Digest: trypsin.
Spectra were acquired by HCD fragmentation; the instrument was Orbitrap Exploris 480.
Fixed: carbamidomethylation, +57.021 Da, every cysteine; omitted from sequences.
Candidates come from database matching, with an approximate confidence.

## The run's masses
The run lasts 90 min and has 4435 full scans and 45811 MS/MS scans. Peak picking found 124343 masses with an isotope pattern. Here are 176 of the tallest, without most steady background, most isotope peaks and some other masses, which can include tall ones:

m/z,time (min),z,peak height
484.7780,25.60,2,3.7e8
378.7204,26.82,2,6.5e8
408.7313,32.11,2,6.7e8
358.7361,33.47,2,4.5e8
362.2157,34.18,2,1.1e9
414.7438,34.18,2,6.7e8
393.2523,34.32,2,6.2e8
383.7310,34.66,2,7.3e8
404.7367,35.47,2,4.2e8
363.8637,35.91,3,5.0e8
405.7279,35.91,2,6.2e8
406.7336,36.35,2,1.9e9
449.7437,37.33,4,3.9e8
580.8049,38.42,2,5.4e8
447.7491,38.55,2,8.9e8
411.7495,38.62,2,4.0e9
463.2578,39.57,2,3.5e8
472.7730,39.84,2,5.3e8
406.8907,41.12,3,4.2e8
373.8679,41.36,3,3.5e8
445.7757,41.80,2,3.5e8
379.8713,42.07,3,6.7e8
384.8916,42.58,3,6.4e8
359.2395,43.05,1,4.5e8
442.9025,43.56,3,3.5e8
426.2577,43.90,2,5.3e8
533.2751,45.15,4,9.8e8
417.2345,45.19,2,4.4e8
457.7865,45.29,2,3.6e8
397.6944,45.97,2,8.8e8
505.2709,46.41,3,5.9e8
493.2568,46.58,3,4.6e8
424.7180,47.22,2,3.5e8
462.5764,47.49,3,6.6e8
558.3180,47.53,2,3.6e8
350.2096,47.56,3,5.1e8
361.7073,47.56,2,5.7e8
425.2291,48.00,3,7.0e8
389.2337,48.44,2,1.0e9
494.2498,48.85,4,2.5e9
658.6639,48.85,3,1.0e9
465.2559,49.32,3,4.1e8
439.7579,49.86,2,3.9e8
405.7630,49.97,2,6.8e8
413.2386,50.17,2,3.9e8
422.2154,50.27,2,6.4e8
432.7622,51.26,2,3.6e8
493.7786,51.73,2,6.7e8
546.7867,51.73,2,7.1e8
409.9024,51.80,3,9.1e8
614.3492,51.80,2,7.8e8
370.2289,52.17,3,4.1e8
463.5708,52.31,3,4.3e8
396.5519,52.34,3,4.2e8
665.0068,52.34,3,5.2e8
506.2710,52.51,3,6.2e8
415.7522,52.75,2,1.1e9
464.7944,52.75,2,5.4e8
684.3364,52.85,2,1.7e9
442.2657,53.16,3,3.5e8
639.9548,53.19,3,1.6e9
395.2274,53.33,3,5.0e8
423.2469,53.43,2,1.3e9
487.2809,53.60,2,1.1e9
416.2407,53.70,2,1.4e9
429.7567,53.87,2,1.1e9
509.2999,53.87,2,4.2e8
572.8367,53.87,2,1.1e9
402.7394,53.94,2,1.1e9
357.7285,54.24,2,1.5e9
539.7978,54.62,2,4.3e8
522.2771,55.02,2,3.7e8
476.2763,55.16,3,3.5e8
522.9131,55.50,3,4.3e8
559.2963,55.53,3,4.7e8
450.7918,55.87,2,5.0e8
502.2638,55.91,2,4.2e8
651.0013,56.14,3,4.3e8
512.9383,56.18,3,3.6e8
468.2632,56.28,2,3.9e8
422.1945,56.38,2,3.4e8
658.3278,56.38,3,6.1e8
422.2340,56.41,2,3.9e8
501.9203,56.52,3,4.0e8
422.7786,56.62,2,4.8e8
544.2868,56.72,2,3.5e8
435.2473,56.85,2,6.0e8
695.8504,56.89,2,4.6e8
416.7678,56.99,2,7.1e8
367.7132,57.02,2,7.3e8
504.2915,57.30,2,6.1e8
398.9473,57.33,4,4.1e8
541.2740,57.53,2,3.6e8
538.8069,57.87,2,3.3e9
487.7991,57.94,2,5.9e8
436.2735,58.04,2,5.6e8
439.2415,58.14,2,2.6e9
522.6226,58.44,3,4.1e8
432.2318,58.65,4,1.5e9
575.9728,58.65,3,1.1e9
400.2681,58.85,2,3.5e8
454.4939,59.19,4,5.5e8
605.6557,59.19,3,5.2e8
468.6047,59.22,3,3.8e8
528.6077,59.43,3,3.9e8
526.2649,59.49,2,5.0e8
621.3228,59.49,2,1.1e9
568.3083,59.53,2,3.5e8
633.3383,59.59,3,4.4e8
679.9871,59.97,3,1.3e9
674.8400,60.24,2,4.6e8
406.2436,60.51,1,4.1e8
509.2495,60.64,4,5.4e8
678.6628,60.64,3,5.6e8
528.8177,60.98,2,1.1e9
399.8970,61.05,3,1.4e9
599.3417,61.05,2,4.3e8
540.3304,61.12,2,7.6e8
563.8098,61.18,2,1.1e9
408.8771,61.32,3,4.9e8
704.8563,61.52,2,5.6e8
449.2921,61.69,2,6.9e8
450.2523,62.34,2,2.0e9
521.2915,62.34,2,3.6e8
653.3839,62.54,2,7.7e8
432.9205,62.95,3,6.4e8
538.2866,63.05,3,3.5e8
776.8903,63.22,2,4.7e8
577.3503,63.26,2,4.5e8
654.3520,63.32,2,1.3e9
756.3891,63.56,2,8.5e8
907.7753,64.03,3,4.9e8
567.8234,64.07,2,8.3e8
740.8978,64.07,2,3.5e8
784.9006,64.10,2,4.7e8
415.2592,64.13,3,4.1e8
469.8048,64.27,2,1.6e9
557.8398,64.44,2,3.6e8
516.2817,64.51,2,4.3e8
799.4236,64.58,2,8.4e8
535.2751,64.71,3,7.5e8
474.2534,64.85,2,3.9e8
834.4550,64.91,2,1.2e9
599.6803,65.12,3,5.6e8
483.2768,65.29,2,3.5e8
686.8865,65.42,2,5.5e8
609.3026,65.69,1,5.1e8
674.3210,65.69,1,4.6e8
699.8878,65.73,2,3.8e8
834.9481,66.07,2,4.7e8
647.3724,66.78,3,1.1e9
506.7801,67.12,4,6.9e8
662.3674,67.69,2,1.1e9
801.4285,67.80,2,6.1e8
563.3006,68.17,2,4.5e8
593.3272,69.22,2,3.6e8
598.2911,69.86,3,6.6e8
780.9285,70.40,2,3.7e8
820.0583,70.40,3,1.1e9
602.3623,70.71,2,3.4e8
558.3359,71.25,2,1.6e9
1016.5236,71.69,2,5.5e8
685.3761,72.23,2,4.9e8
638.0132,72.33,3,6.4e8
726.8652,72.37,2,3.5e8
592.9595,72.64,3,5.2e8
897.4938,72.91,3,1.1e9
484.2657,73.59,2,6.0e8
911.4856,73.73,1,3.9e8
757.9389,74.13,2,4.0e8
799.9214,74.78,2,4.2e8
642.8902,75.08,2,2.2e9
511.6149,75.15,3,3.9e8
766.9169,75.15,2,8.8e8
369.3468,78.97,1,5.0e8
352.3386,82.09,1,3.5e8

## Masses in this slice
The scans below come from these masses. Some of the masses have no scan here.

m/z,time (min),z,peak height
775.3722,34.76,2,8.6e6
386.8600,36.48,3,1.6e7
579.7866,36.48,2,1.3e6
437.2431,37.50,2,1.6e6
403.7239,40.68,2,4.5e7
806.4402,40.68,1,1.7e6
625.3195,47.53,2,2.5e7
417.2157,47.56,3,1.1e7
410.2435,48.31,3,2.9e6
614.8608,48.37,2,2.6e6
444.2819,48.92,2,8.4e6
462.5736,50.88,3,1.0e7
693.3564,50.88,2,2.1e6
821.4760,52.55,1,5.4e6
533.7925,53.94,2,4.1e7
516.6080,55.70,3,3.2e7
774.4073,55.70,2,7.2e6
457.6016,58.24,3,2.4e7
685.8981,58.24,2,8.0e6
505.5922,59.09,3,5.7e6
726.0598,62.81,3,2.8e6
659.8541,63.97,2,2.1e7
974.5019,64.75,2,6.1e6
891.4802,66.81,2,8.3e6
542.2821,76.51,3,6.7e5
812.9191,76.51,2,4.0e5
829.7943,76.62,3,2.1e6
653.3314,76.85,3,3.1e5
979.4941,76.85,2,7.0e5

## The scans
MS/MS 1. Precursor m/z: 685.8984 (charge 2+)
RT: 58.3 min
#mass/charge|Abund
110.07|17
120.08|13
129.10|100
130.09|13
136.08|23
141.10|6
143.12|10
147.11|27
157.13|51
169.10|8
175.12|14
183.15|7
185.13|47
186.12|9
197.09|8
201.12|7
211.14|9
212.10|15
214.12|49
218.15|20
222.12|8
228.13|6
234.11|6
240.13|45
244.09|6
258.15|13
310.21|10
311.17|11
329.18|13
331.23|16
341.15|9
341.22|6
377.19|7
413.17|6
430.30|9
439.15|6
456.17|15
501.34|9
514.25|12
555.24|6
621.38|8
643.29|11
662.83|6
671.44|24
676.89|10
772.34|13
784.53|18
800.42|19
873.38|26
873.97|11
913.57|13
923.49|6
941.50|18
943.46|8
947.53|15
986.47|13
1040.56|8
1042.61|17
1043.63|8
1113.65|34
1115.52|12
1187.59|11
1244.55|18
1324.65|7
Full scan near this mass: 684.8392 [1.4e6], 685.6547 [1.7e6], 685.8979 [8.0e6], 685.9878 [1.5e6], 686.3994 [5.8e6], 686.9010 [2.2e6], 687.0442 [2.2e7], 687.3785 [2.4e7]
Matched peaks:
147.11	y1
218.15	y2
331.23	y3
430.30	y4
501.34	y5
671.44	y7
784.53	y8
913.57	y9
1042.61	y10
1113.65	y11
621.38	y12^2
258.15	b2
329.18	b3
941.50	b9
1040.56	b10
129.10	y1-18
130.09	y1-17
201.12	y2-17
240.13	b2-18
311.17	b3-18
923.49	b9-18
676.89	parent-18^2
341.22	int(GLAV)
Candidate: EKAEELGLAVLAK
Estimated confidence: 0.99
Also possible: -

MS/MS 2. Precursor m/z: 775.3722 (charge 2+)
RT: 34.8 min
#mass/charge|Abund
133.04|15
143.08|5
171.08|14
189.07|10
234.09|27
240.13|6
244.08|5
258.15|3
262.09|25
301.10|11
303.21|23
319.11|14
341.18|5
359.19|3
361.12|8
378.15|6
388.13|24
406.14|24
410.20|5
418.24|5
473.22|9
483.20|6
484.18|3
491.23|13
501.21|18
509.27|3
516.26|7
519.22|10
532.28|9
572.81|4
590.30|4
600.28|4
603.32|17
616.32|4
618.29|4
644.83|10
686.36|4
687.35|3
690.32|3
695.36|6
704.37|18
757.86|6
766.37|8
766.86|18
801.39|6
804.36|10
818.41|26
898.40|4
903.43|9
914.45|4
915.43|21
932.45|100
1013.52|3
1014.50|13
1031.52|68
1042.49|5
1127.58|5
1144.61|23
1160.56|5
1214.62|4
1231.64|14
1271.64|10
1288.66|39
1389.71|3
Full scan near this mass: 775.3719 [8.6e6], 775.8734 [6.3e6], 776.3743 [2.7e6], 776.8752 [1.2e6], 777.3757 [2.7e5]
Matched peaks: -
Candidate: no peptide assigned

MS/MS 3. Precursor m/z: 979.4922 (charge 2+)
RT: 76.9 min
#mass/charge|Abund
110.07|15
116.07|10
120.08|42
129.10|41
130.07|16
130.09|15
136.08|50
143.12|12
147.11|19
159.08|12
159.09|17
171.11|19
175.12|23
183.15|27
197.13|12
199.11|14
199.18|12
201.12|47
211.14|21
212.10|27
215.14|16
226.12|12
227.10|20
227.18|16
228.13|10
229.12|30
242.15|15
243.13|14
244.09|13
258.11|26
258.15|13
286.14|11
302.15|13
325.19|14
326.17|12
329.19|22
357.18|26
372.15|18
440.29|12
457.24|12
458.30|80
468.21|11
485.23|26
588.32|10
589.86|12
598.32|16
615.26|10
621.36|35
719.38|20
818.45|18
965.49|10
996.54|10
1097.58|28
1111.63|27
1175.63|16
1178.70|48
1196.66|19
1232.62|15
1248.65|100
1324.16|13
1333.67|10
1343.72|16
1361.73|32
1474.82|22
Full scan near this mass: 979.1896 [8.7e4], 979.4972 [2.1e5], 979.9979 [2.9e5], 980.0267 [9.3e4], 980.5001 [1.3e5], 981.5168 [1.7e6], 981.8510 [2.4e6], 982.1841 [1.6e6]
Matched peaks:
147.11	y1
458.30	y4
621.36	y5
996.54	y8
1097.58	y9
1196.66	y10
1343.72	y11
229.12	b2
357.18	b3
615.26	b5
129.10	y1-18
130.09	y1-17
440.29	y4-18
468.21	b4-18
201.12	a2
120.08	F immonium
136.08	Y immonium
Candidate: DLQEEFVTDFIYPTLK
Estimated confidence: 0.99
Also possible: -

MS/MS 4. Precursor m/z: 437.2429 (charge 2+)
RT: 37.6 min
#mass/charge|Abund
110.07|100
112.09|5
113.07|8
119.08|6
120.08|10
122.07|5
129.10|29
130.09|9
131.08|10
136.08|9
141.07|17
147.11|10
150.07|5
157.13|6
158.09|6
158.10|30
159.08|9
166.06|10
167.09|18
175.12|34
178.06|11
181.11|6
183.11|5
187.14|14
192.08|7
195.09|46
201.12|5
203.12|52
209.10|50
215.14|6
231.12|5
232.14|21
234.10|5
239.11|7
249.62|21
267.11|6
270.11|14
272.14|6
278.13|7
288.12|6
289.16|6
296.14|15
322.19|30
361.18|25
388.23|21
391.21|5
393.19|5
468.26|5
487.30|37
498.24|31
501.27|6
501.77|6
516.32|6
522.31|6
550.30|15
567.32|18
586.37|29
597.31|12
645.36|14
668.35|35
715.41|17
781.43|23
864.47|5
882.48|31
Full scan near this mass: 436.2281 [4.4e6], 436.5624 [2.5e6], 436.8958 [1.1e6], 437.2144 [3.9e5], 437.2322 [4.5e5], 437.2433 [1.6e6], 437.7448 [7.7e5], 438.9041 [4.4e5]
Matched peaks:
175.12	y1
289.16	y2
388.23	y3
487.30	y4
586.37	y5
715.41	y6
159.08	b2
288.12	b3
158.09	y1-17
272.14	y2-17
141.07	b2-18
270.11	b3-18
131.08	a2
112.09	R-17 immonium
Candidate: GTEVVVNR
Estimated confidence: 0.99
Also possible: -

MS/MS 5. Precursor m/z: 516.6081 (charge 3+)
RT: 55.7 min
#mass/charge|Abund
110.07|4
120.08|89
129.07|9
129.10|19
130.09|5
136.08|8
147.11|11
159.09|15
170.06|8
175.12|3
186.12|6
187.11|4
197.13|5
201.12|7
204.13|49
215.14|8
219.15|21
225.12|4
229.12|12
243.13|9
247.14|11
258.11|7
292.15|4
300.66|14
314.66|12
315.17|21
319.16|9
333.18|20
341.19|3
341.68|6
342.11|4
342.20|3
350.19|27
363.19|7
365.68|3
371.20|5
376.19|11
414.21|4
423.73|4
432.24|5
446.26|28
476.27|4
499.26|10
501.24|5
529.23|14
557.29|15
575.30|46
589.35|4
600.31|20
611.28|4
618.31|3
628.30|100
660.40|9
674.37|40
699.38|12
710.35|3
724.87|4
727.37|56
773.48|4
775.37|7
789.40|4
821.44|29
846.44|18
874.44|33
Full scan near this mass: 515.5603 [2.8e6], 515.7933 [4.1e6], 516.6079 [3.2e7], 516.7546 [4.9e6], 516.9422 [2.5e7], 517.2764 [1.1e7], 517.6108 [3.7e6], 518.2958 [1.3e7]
Matched peaks:
147.11	y1
204.13	y2
333.18	y3
446.26	y4
575.30	y5
674.37	y6
821.44	y7
724.87	y12^2
371.20	b3
499.26	b4
628.30	b5
314.66	b5^2
727.37	b6
874.44	b7
129.10	y1-18
130.09	y1-17
186.12	y2-18
315.17	y3-18
557.29	y5-18
611.28	b5-17
710.35	b6-17
187.11	a2
600.31	a5
699.38	a6
201.12	int(EV-28)
215.14	int(EL-28)
219.15	int(VF-28)
225.12	int(EL-18)
229.12	int(EV)
243.13	int(EL)
247.14	int(VF)
342.20	int(VEL)
376.19	int(EVF)
414.21	int(RQE)
529.23	int(DRQE)
120.08	F immonium
Candidate: VDRQEVFVELEGK
Estimated confidence: 0.99
Also possible: -
Likely also present: GAEIALITDK (2+), giving b2 129.07, b3 258.11, y3 363.19, y4 476.27, y5 589.35, y6 660.40, y7 773.48

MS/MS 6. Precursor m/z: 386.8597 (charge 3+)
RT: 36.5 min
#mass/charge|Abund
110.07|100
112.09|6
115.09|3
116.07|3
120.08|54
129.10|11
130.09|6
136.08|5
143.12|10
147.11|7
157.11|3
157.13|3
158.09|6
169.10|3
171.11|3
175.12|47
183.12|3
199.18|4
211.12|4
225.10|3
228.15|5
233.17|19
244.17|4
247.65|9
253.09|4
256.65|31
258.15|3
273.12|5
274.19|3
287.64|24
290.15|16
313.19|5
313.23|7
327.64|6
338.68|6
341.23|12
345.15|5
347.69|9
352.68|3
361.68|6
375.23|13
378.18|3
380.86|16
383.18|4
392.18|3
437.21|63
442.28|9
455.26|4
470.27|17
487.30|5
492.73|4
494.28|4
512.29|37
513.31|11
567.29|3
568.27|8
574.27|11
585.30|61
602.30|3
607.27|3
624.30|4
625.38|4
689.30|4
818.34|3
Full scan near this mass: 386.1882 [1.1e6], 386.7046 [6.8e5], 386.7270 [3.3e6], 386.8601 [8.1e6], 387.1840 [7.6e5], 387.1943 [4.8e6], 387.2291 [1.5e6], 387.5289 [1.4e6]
Matched peaks:
175.12	y1
290.15	y2
437.21	y3
574.27	y4
287.64	y4^2
689.30	y5
345.15	y5^2
818.34	y6
228.15	b2
341.23	b3
470.27	b4
585.30	b5
361.68	b6^2
492.73	b8^2
157.11	y1-18
158.09	y1-17
273.12	y2-17
211.12	b2-17
567.29	b5-18
568.27	b5-17
352.68	b6-18^2
313.23	a3
442.28	a4
380.86	parent-18^3
225.10	int(DH-28)
253.09	int(DH)
110.07	H immonium
112.09	R-17 immonium
120.08	F immonium
Candidate: RAIEDHFDR
Estimated confidence: 0.99
Also possible: -

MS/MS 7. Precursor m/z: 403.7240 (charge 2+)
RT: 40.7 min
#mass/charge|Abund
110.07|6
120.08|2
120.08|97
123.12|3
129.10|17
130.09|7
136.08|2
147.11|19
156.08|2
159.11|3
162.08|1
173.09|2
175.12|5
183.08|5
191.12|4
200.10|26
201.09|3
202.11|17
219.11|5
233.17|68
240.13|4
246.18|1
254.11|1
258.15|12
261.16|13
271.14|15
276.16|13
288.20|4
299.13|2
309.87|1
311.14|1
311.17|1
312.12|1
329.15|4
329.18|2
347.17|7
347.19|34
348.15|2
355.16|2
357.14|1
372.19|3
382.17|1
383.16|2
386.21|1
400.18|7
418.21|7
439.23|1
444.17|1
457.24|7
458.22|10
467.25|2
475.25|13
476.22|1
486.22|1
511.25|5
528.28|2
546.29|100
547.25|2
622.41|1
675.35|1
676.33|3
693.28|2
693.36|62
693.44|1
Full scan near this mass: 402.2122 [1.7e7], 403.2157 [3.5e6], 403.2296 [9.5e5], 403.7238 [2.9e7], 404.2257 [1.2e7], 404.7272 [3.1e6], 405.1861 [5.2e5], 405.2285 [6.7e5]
Matched peaks:
147.11	y1
276.16	y2
347.19	y3
475.25	y4
546.29	y5
693.36	y6
261.16	b2
129.10	y1-18
130.09	y1-17
258.15	y2-18
329.18	y3-18
457.24	y4-18
458.22	y4-17
528.28	y5-18
675.35	y6-18
676.33	y6-17
233.17	a2
173.09	int(AE-28)
183.08	int(AE-18)
191.12	int(FA-28)
200.10	int(AQ)
201.09	int(AE)
219.11	int(FA)
271.14	int(AQA)
311.14	int(QAE-18)
329.15	int(QAE)
347.17	int(FAQ)
400.18	int(AQAE)
418.21	int(FAQA)
120.08	F immonium
Candidate: LFAQAEK
Estimated confidence: 0.95
Also possible: -

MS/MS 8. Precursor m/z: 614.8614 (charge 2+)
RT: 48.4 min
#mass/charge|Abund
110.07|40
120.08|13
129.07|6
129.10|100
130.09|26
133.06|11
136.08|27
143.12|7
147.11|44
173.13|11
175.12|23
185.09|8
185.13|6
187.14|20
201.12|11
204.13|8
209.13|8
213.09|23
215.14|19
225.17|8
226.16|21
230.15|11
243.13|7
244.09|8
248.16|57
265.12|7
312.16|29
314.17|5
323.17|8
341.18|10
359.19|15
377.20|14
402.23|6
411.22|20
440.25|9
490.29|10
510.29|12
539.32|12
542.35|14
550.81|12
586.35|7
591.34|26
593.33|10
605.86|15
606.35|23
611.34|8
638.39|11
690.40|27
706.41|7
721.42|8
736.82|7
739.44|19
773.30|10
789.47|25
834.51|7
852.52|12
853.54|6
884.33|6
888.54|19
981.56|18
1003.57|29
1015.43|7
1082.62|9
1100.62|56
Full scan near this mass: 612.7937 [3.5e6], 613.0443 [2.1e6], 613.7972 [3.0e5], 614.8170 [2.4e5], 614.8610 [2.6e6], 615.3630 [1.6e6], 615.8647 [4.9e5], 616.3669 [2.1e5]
Matched peaks:
147.11	y1
248.16	y2
377.20	y3
490.29	y4
591.34	y5
690.40	y6
789.47	y7
888.54	y8
1003.57	y9
1100.62	y10
550.81	y10^2
226.16	b2
341.18	b3
440.25	b4
539.32	b5
638.39	b6
739.44	b7
852.52	b8
981.56	b9
1082.62	b10
129.10	y1-18
130.09	y1-17
230.15	y2-18
359.19	y3-18
209.13	b2-17
323.17	b3-18
721.42	b7-18
834.51	b8-18
605.86	parent-18^2
606.35	parent-17^2
173.13	int(VT-28)
185.09	int(PD-28)
187.14	int(TI-28)
201.12	int(VT)
213.09	int(PD)
215.14	int(TI)
243.13	int(IE)
312.16	int(PDV)
314.17	int(DVV)
411.22	int(PDVV)
510.29	int(PDVVV)
611.34	int(PDVVVT)
Candidate: KPDVVVTIETK
Estimated confidence: 0.99
Also possible: -

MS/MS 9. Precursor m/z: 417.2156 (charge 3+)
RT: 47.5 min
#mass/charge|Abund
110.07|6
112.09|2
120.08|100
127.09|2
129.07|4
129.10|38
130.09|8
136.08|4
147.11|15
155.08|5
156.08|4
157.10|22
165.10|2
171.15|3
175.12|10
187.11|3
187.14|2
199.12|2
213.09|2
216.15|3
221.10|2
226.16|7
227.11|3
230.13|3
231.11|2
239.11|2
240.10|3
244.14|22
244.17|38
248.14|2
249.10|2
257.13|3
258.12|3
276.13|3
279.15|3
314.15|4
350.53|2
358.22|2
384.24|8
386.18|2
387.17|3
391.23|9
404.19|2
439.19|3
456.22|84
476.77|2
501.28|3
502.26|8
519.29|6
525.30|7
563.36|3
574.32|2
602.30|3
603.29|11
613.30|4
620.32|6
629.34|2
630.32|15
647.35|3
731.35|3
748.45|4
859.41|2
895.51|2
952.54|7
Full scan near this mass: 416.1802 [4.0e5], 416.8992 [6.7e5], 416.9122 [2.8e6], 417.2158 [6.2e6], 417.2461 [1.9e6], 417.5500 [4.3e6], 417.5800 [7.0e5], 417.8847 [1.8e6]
Matched peaks:
147.11	y1
244.17	y2
391.23	y3
519.29	y4
647.35	y5
244.14	b2
456.22	b4
603.29	b5
731.35	b6
859.41	b7
129.10	y1-18
130.09	y1-17
226.16	y2-18
502.26	y4-17
630.32	y5-17
227.11	b2-17
439.19	b4-17
216.15	a2
213.09	int(PD)
248.14	int(FQ-28)
257.13	int(QQ)
276.13	int(FQ)
404.19	int(FQQ)
112.09	R-17 immonium
120.08	F immonium
Candidate: RSPDFQQFPK
Estimated confidence: 0.99
Also possible: -
Likely also present: AKPGFGQFIKR (3+), giving y1 175.12, b5 501.28, y4 563.36, y6 748.45, y7 895.51, y8 952.54

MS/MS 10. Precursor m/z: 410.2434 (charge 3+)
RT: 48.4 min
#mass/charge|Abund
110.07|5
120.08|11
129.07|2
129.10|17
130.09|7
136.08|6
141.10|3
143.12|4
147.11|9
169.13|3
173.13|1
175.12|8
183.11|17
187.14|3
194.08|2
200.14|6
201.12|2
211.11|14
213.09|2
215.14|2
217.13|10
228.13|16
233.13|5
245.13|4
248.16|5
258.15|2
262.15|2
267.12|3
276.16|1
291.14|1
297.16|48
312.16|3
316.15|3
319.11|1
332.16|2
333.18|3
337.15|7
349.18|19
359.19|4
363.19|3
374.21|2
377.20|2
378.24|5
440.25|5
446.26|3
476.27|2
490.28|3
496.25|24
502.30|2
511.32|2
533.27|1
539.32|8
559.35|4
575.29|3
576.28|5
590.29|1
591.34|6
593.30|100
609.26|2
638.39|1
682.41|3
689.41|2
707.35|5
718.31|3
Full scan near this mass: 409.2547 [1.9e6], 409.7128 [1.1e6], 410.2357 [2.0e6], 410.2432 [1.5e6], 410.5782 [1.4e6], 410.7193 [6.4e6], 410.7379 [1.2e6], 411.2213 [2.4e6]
Same neutral mass as scan 8, in a different charge state and at about the same time. Shared peaks include that scan's b4, b5, b6, y1, y2, y3, y4 and y5.
Matched peaks:
147.11	y1
248.16	y2
377.20	y3
490.28	y4
591.34	y5
440.25	b4
539.32	b5
638.39	b6
129.10	y1-18
130.09	y1-17
359.19	y3-18
511.32	a5
Candidate: KPDVVVTIETK
Estimated confidence: 0.90
Also possible: -

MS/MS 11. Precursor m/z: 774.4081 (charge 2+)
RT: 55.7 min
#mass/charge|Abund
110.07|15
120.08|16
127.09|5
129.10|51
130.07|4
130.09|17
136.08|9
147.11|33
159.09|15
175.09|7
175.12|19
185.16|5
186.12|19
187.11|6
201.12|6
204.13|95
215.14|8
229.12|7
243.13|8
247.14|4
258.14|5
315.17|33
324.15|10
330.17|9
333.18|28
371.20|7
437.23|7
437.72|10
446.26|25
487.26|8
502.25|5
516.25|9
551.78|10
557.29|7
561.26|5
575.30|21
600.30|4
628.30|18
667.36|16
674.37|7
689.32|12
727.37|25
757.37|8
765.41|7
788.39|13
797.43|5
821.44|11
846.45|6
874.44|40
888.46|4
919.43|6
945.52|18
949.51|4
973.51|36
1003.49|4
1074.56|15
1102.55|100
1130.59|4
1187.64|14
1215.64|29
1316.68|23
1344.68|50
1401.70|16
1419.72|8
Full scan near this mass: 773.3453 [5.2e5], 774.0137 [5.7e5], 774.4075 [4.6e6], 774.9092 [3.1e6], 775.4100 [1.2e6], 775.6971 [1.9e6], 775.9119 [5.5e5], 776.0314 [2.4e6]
Same neutral mass as scan 5, at another charge and at about the same time. Shared peaks include that scan's b7, y1, y2, y3, y4, y5, y6 and y7.
Matched peaks:
147.11	y1
204.13	y2
333.18	y3
446.26	y4
575.30	y5
674.37	y6
821.44	y7
667.36	y11^2
371.20	b3
628.30	b5
727.37	b6
874.44	b7
437.72	b7^2
973.51	b8
487.26	b8^2
1102.55	b9
551.78	b9^2
1215.64	b10
1344.68	b11
1401.70	b12
129.10	y1-18
130.09	y1-17
186.12	y2-18
315.17	y3-18
557.29	y5-18
1316.68	y11-17
187.11	a2
846.45	a7
945.52	a8
1074.56	a9
1187.64	a10
201.12	int(EV-28)
215.14	int(EL-28)
229.12	int(EV)
243.13	int(EL)
247.14	int(VF)
120.08	F immonium
Candidate: VDRQEVFVELEGK
Estimated confidence: 0.99
Also possible: -

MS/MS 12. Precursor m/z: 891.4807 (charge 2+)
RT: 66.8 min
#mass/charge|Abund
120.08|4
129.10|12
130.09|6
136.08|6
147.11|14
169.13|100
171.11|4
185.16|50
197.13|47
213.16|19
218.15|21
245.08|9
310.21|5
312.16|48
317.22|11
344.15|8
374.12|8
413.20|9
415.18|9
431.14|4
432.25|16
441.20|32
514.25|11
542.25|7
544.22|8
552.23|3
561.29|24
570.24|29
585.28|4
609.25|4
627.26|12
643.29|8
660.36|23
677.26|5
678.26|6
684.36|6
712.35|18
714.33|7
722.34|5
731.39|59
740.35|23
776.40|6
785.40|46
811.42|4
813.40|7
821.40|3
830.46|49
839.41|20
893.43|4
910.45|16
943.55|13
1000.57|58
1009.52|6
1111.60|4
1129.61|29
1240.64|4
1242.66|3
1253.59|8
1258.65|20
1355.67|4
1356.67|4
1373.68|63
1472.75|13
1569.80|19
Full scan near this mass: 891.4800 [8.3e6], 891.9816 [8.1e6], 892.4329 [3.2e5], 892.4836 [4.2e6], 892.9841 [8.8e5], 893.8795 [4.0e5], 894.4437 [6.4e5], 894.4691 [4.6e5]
Matched peaks:
147.11	y1
218.15	y2
317.22	y3
432.25	y4
561.29	y5
660.36	y6
731.39	y7
830.46	y8
943.55	y9
1000.57	y10
1129.61	y11
1258.65	y12
1373.68	y13
1472.75	y14
1569.80	y15
785.40	y15^2
213.16	b2
310.21	b3
839.41	b8
129.10	y1-18
130.09	y1-17
1111.60	y11-18
1240.64	y12-18
1355.67	y13-18
776.40	y15-18^2
821.40	b8-18
185.16	a2
811.42	a8
169.13	int(VP-28)
171.11	int(GL)
197.13	int(VP)
245.08	int(DE)
312.16	int(PVD)
344.15	int(VDE)
374.12	int(DEE)
415.18	int(AVED)
431.14	int(DEEG)
441.20	int(PVDE)
570.24	int(PVDEE)
627.26	int(PVDEEG)
1356.67	y13-18 13C
Candidate: IVPVDEEGLVAVEDVAK
Estimated confidence: 0.99
Also possible: -

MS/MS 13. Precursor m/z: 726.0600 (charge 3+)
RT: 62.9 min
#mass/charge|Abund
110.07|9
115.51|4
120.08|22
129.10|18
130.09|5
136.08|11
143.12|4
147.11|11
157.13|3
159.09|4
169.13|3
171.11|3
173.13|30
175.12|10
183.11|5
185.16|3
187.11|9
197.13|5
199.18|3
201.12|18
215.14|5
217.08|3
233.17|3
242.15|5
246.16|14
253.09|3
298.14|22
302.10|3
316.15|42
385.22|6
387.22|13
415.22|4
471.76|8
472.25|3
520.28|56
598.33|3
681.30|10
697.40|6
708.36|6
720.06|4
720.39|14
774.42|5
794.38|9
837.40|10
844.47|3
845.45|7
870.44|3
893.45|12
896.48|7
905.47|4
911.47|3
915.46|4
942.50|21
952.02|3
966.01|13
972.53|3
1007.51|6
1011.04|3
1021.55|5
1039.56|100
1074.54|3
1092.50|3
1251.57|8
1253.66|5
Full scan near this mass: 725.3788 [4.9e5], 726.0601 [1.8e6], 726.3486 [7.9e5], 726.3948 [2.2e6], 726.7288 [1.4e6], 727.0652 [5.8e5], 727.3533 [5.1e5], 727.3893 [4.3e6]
Matched peaks:
175.12	y1
246.16	y2
472.25	y4
896.48	y16^2
385.22	b3
598.33	b5
697.40	b6
844.47	b7
972.53	b8
966.01	b17^2
870.44	y8-17
1074.54	y10-17
720.06	parent-18^3
720.39	parent-17^3
120.08	F immonium
Candidate: RLDNVVFQLGFATSRPEAR
Estimated confidence: 0.90
Also possible: -

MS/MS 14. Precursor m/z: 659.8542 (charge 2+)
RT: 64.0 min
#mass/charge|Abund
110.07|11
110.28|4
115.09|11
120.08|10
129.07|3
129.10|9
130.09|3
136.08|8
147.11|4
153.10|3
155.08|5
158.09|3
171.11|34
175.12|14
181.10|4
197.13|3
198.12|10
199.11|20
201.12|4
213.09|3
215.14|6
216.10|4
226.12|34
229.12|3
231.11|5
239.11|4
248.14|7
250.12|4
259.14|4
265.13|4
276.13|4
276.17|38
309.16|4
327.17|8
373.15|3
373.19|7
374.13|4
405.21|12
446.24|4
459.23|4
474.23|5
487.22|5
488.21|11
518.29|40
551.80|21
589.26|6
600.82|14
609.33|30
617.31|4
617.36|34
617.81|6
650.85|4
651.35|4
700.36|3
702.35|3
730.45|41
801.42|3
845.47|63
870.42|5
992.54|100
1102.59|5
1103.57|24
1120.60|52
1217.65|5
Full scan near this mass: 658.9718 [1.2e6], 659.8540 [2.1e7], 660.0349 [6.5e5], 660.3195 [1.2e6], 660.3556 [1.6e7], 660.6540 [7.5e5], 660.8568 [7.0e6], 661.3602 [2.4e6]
Matched peaks:
175.12	y1
276.17	y2
405.21	y3
518.29	y4
617.36	y5
730.45	y6
845.47	y7
992.54	y8
1120.60	y9
1217.65	y10
609.33	y10^2
199.11	b2
327.17	b3
474.23	b4
589.26	b5
702.35	b6
801.42	b7
158.09	y1-17
259.14	y2-17
1102.59	y9-18
1103.57	y9-17
551.80	y9-18^2
600.82	y10-17^2
181.10	b2-18
309.16	b3-18
171.11	a2
446.24	a4
650.85	parent-18^2
198.12	int(PQ-28)
201.12	int(DL-28)
226.12	int(PQ)
229.12	int(DL)
248.14	int(QF-28)
276.13	int(QF)
373.19	int(PQF)
488.21	int(PQFD)
700.36	int(PQFDLV)
120.08	F immonium
651.35	parent-18^2 13C
Candidate: TPQFDLVLETR
Estimated confidence: 0.99
Also possible: -

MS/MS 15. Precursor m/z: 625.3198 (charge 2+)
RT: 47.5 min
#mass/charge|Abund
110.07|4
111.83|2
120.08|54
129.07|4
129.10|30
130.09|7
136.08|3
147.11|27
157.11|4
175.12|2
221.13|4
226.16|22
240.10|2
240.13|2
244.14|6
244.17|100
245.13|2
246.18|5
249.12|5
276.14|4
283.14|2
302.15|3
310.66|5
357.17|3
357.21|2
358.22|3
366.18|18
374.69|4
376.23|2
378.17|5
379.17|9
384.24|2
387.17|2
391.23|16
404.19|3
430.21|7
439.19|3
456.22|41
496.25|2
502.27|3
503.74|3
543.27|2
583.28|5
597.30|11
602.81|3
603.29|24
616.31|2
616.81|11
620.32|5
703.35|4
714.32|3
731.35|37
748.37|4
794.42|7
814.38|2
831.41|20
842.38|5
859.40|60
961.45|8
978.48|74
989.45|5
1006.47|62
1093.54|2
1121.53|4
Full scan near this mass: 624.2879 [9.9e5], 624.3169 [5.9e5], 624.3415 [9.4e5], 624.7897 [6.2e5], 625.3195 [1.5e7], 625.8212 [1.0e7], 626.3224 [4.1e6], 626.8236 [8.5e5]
Same neutral mass as scan 9, in a different charge state and at about the same time. Recurring here: scan 9's b2, b4, b5, b6, b7, y1, y2 and y3.
Matched peaks:
147.11	y1
244.17	y2
391.23	y3
794.42	y6
1093.54	y9
244.14	b2
456.22	b4
603.29	b5
302.15	b5^2
731.35	b6
366.18	b6^2
859.40	b7
430.21	b7^2
1006.47	b8
503.74	b8^2
129.10	y1-18
130.09	y1-17
226.16	y2-18
502.27	y4-17
439.19	b4-17
714.32	b6-17
357.17	b6-18^2
842.38	b7-17
989.45	b8-17
703.35	a6
831.41	a7
978.48	a8
616.31	parent-18^2
616.81	parent-17^2
245.13	int(FP)
276.14	int(FQ)
404.19	int(FQQ)
120.08	F immonium
Candidate: RSPDFQQFPK
Estimated confidence: 0.99
Also possible: -

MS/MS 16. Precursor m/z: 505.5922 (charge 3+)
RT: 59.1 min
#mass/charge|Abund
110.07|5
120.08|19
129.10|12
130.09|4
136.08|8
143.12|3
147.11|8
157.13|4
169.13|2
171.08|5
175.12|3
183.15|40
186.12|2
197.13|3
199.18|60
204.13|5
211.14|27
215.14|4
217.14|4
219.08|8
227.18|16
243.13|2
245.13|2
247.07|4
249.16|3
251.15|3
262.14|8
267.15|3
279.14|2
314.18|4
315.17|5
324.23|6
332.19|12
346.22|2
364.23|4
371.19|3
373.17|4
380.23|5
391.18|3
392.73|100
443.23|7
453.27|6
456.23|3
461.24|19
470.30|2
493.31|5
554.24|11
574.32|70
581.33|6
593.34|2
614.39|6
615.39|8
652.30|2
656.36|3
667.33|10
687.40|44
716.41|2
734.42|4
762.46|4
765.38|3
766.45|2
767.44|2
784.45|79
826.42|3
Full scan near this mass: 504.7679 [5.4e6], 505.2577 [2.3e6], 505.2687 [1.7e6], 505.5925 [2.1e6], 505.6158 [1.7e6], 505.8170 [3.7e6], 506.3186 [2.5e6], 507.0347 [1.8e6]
Matched peaks:
175.12	y1
456.23	y4
826.42	y7
243.13	b2
215.14	a2
110.07	H immonium
120.08	F immonium
Candidate: EILDFAEQIHSGR
Estimated confidence: 0.50
Also possible: THQAFGDALIQADK (prob. 0.25)
More than one peptide fits the precursor and some of the fragments.
Likely also present: LLPLIEQGK (2+), giving y1 147.11, y2 204.13, b2 227.18, b3 324.23, y3 332.19, y4 461.24, y5 574.32, y6 687.40, y7 784.45

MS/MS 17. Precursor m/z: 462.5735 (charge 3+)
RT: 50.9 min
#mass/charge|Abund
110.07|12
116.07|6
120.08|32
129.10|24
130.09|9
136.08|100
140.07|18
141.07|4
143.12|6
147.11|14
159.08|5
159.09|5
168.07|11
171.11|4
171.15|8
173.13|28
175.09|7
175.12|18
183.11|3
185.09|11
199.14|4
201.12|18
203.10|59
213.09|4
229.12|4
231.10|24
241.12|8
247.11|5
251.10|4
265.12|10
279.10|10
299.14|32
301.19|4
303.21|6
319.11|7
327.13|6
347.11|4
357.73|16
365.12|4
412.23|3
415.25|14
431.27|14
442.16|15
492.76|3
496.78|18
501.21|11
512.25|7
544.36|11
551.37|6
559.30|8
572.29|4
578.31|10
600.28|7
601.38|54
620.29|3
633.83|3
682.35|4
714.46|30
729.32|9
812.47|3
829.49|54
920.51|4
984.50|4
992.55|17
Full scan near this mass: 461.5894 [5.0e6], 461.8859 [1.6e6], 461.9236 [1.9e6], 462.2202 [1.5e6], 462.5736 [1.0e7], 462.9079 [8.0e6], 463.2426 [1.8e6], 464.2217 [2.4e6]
Matched peaks:
175.12	y1
303.21	y2
431.27	y3
544.36	y4
601.38	y5
301.19	y5^2
714.46	y6
357.73	y6^2
829.49	y7
415.25	y7^2
992.55	y8
496.78	y8^2
578.31	y9^2
231.10	b2
812.47	y7-17
633.83	y10-18^2
213.09	b2-18
203.10	a2
143.12	int(LG-28)
171.11	int(LG)
201.12	int(DL-28)
229.12	int(DL)
251.10	int(YD-28)
279.10	int(YD)
299.14	int(YY-28)
327.13	int(YY)
442.16	int(YYD)
136.08	Y immonium
Candidate: TEYYDLGLQKR
Estimated confidence: 0.99
Also possible: -

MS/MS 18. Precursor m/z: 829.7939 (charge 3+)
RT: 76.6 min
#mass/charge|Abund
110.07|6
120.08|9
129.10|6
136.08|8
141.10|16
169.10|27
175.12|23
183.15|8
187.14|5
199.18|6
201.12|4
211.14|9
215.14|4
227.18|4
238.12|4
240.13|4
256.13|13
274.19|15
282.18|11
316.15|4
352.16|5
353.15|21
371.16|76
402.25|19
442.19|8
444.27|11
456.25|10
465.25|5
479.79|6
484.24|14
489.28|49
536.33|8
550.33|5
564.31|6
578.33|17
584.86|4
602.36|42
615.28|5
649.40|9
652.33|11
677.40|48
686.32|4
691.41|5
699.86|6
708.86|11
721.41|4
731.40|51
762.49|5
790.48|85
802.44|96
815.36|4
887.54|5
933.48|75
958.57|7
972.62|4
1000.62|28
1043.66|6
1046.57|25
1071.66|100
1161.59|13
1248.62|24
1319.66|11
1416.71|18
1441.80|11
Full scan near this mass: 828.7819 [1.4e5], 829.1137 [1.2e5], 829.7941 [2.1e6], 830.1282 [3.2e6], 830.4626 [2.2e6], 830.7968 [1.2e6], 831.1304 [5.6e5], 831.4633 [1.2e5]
Matched peaks:
175.12	y1
274.19	y2
402.25	y3
489.28	y4
602.36	y5
731.40	y6
802.44	y7
933.48	y8
1046.57	y9
1161.59	y10
1248.62	y11
1319.66	y12
1416.71	y13
708.86	y13^2
227.18	b2
578.33	b5
677.40	b6
790.48	b7
887.54	b8
444.27	b8^2
1000.62	b9
1071.66	b10
536.33	b10^2
584.86	b11^2
1441.80	b14
721.41	b14^2
699.86	y13-18^2
199.18	a2
550.33	a5
649.40	a6
762.49	a7
972.62	a9
1043.66	a10
141.10	int(AP-28)
169.10	int(AP)
183.15	int(LP-28)
201.12	int(LS)
211.14	int(LP)
238.12	int(PAS-18)
240.13	int(APA)
256.13	int(PAS)
282.18	int(PLA)
316.15	int(SDL)
352.16	int(VDH)
371.16	int(PASD)
465.25	int(LVDH)
484.24	int(PASDL)
615.28	int(PASDLM)
110.07	H immonium
Candidate: LLVDHVLPLAPASDLMAELSQVR
Estimated confidence: 0.60
Also possible: LLVDHVLPLAPASDLMAEISQVR (prob. 0.40)
Mass alone cannot separate the I and L versions.

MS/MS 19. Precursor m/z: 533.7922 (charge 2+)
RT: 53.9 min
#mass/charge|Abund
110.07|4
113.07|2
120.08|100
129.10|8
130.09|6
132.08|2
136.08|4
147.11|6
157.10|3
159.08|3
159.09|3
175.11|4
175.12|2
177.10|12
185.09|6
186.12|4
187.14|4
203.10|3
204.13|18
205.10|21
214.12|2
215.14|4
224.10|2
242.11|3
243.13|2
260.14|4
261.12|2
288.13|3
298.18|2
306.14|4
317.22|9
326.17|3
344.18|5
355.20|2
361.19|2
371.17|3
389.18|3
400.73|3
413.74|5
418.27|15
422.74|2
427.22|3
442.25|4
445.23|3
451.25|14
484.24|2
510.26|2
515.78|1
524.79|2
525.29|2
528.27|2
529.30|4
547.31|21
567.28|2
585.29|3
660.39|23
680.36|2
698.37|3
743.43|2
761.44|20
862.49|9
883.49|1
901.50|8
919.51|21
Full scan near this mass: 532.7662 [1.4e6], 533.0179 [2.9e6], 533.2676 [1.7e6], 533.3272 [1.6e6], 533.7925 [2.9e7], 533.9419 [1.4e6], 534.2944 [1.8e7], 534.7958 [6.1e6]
Matched peaks:
147.11	y1
204.13	y2
317.22	y3
418.27	y4
547.31	y5
660.39	y6
761.44	y7
862.49	y8
919.51	y9
205.10	b2
306.14	b3
129.10	y1-18
130.09	y1-17
186.12	y2-18
529.30	y5-18
743.43	y7-18
422.74	y8-18^2
901.50	y9-18
451.25	y9-18^2
288.13	b3-18
389.18	b4-18
177.10	a2
524.79	parent-18^2
159.08	int(GT)
175.11	int(TT-28)
185.09	int(TT-18)
187.14	int(TI-28)
203.10	int(TT)
215.14	int(TI)
243.13	int(IE)
326.17	int(TIE-18)
344.18	int(TIE)
445.23	int(TTIE)
120.08	F immonium
525.29	parent-18^2 13C
Candidate: FGTTIETLGK
Estimated confidence: 0.99
Also possible: -

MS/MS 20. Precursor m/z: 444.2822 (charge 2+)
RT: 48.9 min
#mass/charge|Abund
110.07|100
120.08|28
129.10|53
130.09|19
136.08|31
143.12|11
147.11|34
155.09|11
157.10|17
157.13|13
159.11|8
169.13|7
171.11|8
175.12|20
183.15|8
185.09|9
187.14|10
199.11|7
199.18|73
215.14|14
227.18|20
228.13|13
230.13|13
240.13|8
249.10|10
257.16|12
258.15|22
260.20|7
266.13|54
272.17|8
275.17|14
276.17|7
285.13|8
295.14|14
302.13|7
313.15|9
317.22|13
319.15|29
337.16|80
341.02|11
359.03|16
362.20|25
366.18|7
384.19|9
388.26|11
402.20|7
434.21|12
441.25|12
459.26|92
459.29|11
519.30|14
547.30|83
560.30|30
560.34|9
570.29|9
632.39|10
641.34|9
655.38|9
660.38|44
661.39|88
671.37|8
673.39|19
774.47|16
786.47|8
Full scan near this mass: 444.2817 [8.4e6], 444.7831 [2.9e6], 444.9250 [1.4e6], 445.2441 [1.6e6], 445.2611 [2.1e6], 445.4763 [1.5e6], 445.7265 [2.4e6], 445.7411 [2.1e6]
Matched peaks:
147.11	y1
260.20	y2
317.22	y3
388.26	y4
459.29	y5
560.34	y6
661.39	y7
774.47	y8
227.18	b2
129.10	y1-18
130.09	y1-17
199.18	a2
Candidate: LLTTAAGIK
Estimated confidence: 0.99
Also possible: -
Likely also present: HQAPILLTPSQK (3+), giving b2 266.13, y2 275.17, b3 337.16, y3 362.20, b4 434.21, y4 459.26, b5 547.30, y5 560.30, b6 660.38, y6 673.39, y7 786.47

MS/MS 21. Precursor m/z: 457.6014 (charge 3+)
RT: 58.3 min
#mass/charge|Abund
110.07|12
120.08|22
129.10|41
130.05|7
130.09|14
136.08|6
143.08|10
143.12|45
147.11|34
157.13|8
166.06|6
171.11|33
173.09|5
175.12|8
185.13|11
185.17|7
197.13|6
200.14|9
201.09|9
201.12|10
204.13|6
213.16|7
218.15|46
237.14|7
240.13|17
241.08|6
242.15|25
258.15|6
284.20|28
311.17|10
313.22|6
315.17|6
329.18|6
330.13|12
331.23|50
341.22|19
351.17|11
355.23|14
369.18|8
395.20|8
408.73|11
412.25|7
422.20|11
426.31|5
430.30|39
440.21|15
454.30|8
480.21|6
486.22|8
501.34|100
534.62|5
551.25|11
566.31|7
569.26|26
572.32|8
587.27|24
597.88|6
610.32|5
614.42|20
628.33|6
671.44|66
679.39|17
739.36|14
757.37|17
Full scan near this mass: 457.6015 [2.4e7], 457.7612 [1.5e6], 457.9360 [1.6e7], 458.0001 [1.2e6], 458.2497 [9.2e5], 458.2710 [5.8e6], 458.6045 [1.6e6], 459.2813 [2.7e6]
The same neutral mass as scan 1, in a different charge state and at about the same time. Recurring here: scan 1's b2, b3, y1, y2, y3, y4, y5 and y7.
Matched peaks:
147.11	y1
218.15	y2
331.23	y3
430.30	y4
501.34	y5
614.42	y6
671.44	y7
258.15	b2
329.18	b3
587.27	b5
757.37	b7
129.10	y1-18
130.09	y1-17
200.14	y2-18
201.12	y2-17
313.22	y3-18
240.13	b2-18
311.17	b3-18
440.21	b4-18
569.26	b5-18
739.36	b7-18
143.12	int(LG-28)
157.13	int(LA-28)
171.11	int(LG)
173.09	int(AE-28)
185.13	int(LA)
185.17	int(VL-28)
201.09	int(AE)
213.16	int(VL)
242.15	int(GLA)
284.20	int(LGL)
330.13	int(AEE)
341.22	int(GLAV)
355.23	int(LGLA)
Candidate: EKAEELGLAVLAK
Estimated confidence: 0.99
Also possible: -

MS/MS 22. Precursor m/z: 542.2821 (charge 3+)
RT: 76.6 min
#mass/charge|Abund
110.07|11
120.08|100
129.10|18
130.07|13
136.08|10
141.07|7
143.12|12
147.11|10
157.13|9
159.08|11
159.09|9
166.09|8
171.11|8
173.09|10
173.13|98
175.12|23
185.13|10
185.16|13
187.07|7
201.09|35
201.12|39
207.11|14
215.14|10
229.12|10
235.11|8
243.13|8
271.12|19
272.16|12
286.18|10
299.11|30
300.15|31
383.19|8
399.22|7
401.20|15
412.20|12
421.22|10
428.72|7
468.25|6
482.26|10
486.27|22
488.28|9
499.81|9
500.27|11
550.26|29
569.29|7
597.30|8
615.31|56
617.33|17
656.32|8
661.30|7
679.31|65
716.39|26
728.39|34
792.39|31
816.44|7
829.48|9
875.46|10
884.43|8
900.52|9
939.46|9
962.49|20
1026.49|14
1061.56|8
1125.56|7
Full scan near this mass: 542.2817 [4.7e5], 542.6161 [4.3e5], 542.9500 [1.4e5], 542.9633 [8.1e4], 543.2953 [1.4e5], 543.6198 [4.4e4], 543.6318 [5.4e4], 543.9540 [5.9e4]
Matched peaks:
175.12	y1
421.22	y3
550.26	y4
679.31	y5
792.39	y6
939.46	y7
1026.49	y8
1125.56	y9
201.12	b2
272.16	b3
401.20	b4
500.27	b5
486.27	y4-64
615.31	y5-64
661.30	y5-18
728.39	y6-64
875.46	y7-64
962.49	y8-64
1061.56	y9-64
383.19	b4-18
482.26	b5-18
173.13	a2
157.13	int(IA-28)
173.09	int(AE-28)
185.13	int(IA)
201.09	int(AE)
207.11	int(SF-28)
215.14	int(LE-28)
229.12	int(EV)
235.11	int(SF)
243.13	int(LE)
286.18	int(VVS)
300.15	int(AEV)
399.22	int(AEVV)
120.08	F immonium
Candidate: SIAEVVSFLEEM(ox)VR
Estimated confidence: 0.99
Also possible: -

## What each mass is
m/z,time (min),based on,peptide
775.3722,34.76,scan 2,unknown
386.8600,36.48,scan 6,RAIEDHFDR
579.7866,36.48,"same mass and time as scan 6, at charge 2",RAIEDHFDR
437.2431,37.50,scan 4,GTEVVVNR
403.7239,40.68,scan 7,LFAQAEK
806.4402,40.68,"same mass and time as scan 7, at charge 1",LFAQAEK
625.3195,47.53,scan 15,RSPDFQQFPK
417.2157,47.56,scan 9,RSPDFQQFPK
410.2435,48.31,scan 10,KPDVVVTIETK
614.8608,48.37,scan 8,KPDVVVTIETK
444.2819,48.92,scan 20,LLTTAAGIK
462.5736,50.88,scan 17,TEYYDLGLQKR
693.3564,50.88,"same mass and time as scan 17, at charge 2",TEYYDLGLQKR
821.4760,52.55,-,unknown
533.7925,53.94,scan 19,FGTTIETLGK
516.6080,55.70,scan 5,VDRQEVFVELEGK
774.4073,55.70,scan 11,VDRQEVFVELEGK
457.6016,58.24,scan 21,EKAEELGLAVLAK
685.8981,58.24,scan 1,EKAEELGLAVLAK
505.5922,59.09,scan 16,EILDFAEQIHSGR (only a guess)
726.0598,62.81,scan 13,RLDNVVFQLGFATSRPEAR
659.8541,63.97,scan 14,TPQFDLVLETR
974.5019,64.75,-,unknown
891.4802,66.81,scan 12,IVPVDEEGLVAVEDVAK
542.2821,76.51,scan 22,SIAEVVSFLEEM(ox)VR
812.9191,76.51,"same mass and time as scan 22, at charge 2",SIAEVVSFLEEM(ox)VR
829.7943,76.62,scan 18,LLVDHVLPLAPASDLMAELSQVR (I or L uncertain)
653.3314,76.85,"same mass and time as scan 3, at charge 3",DLQEEFVTDFIYPTLK
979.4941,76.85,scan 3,DLQEEFVTDFIYPTLK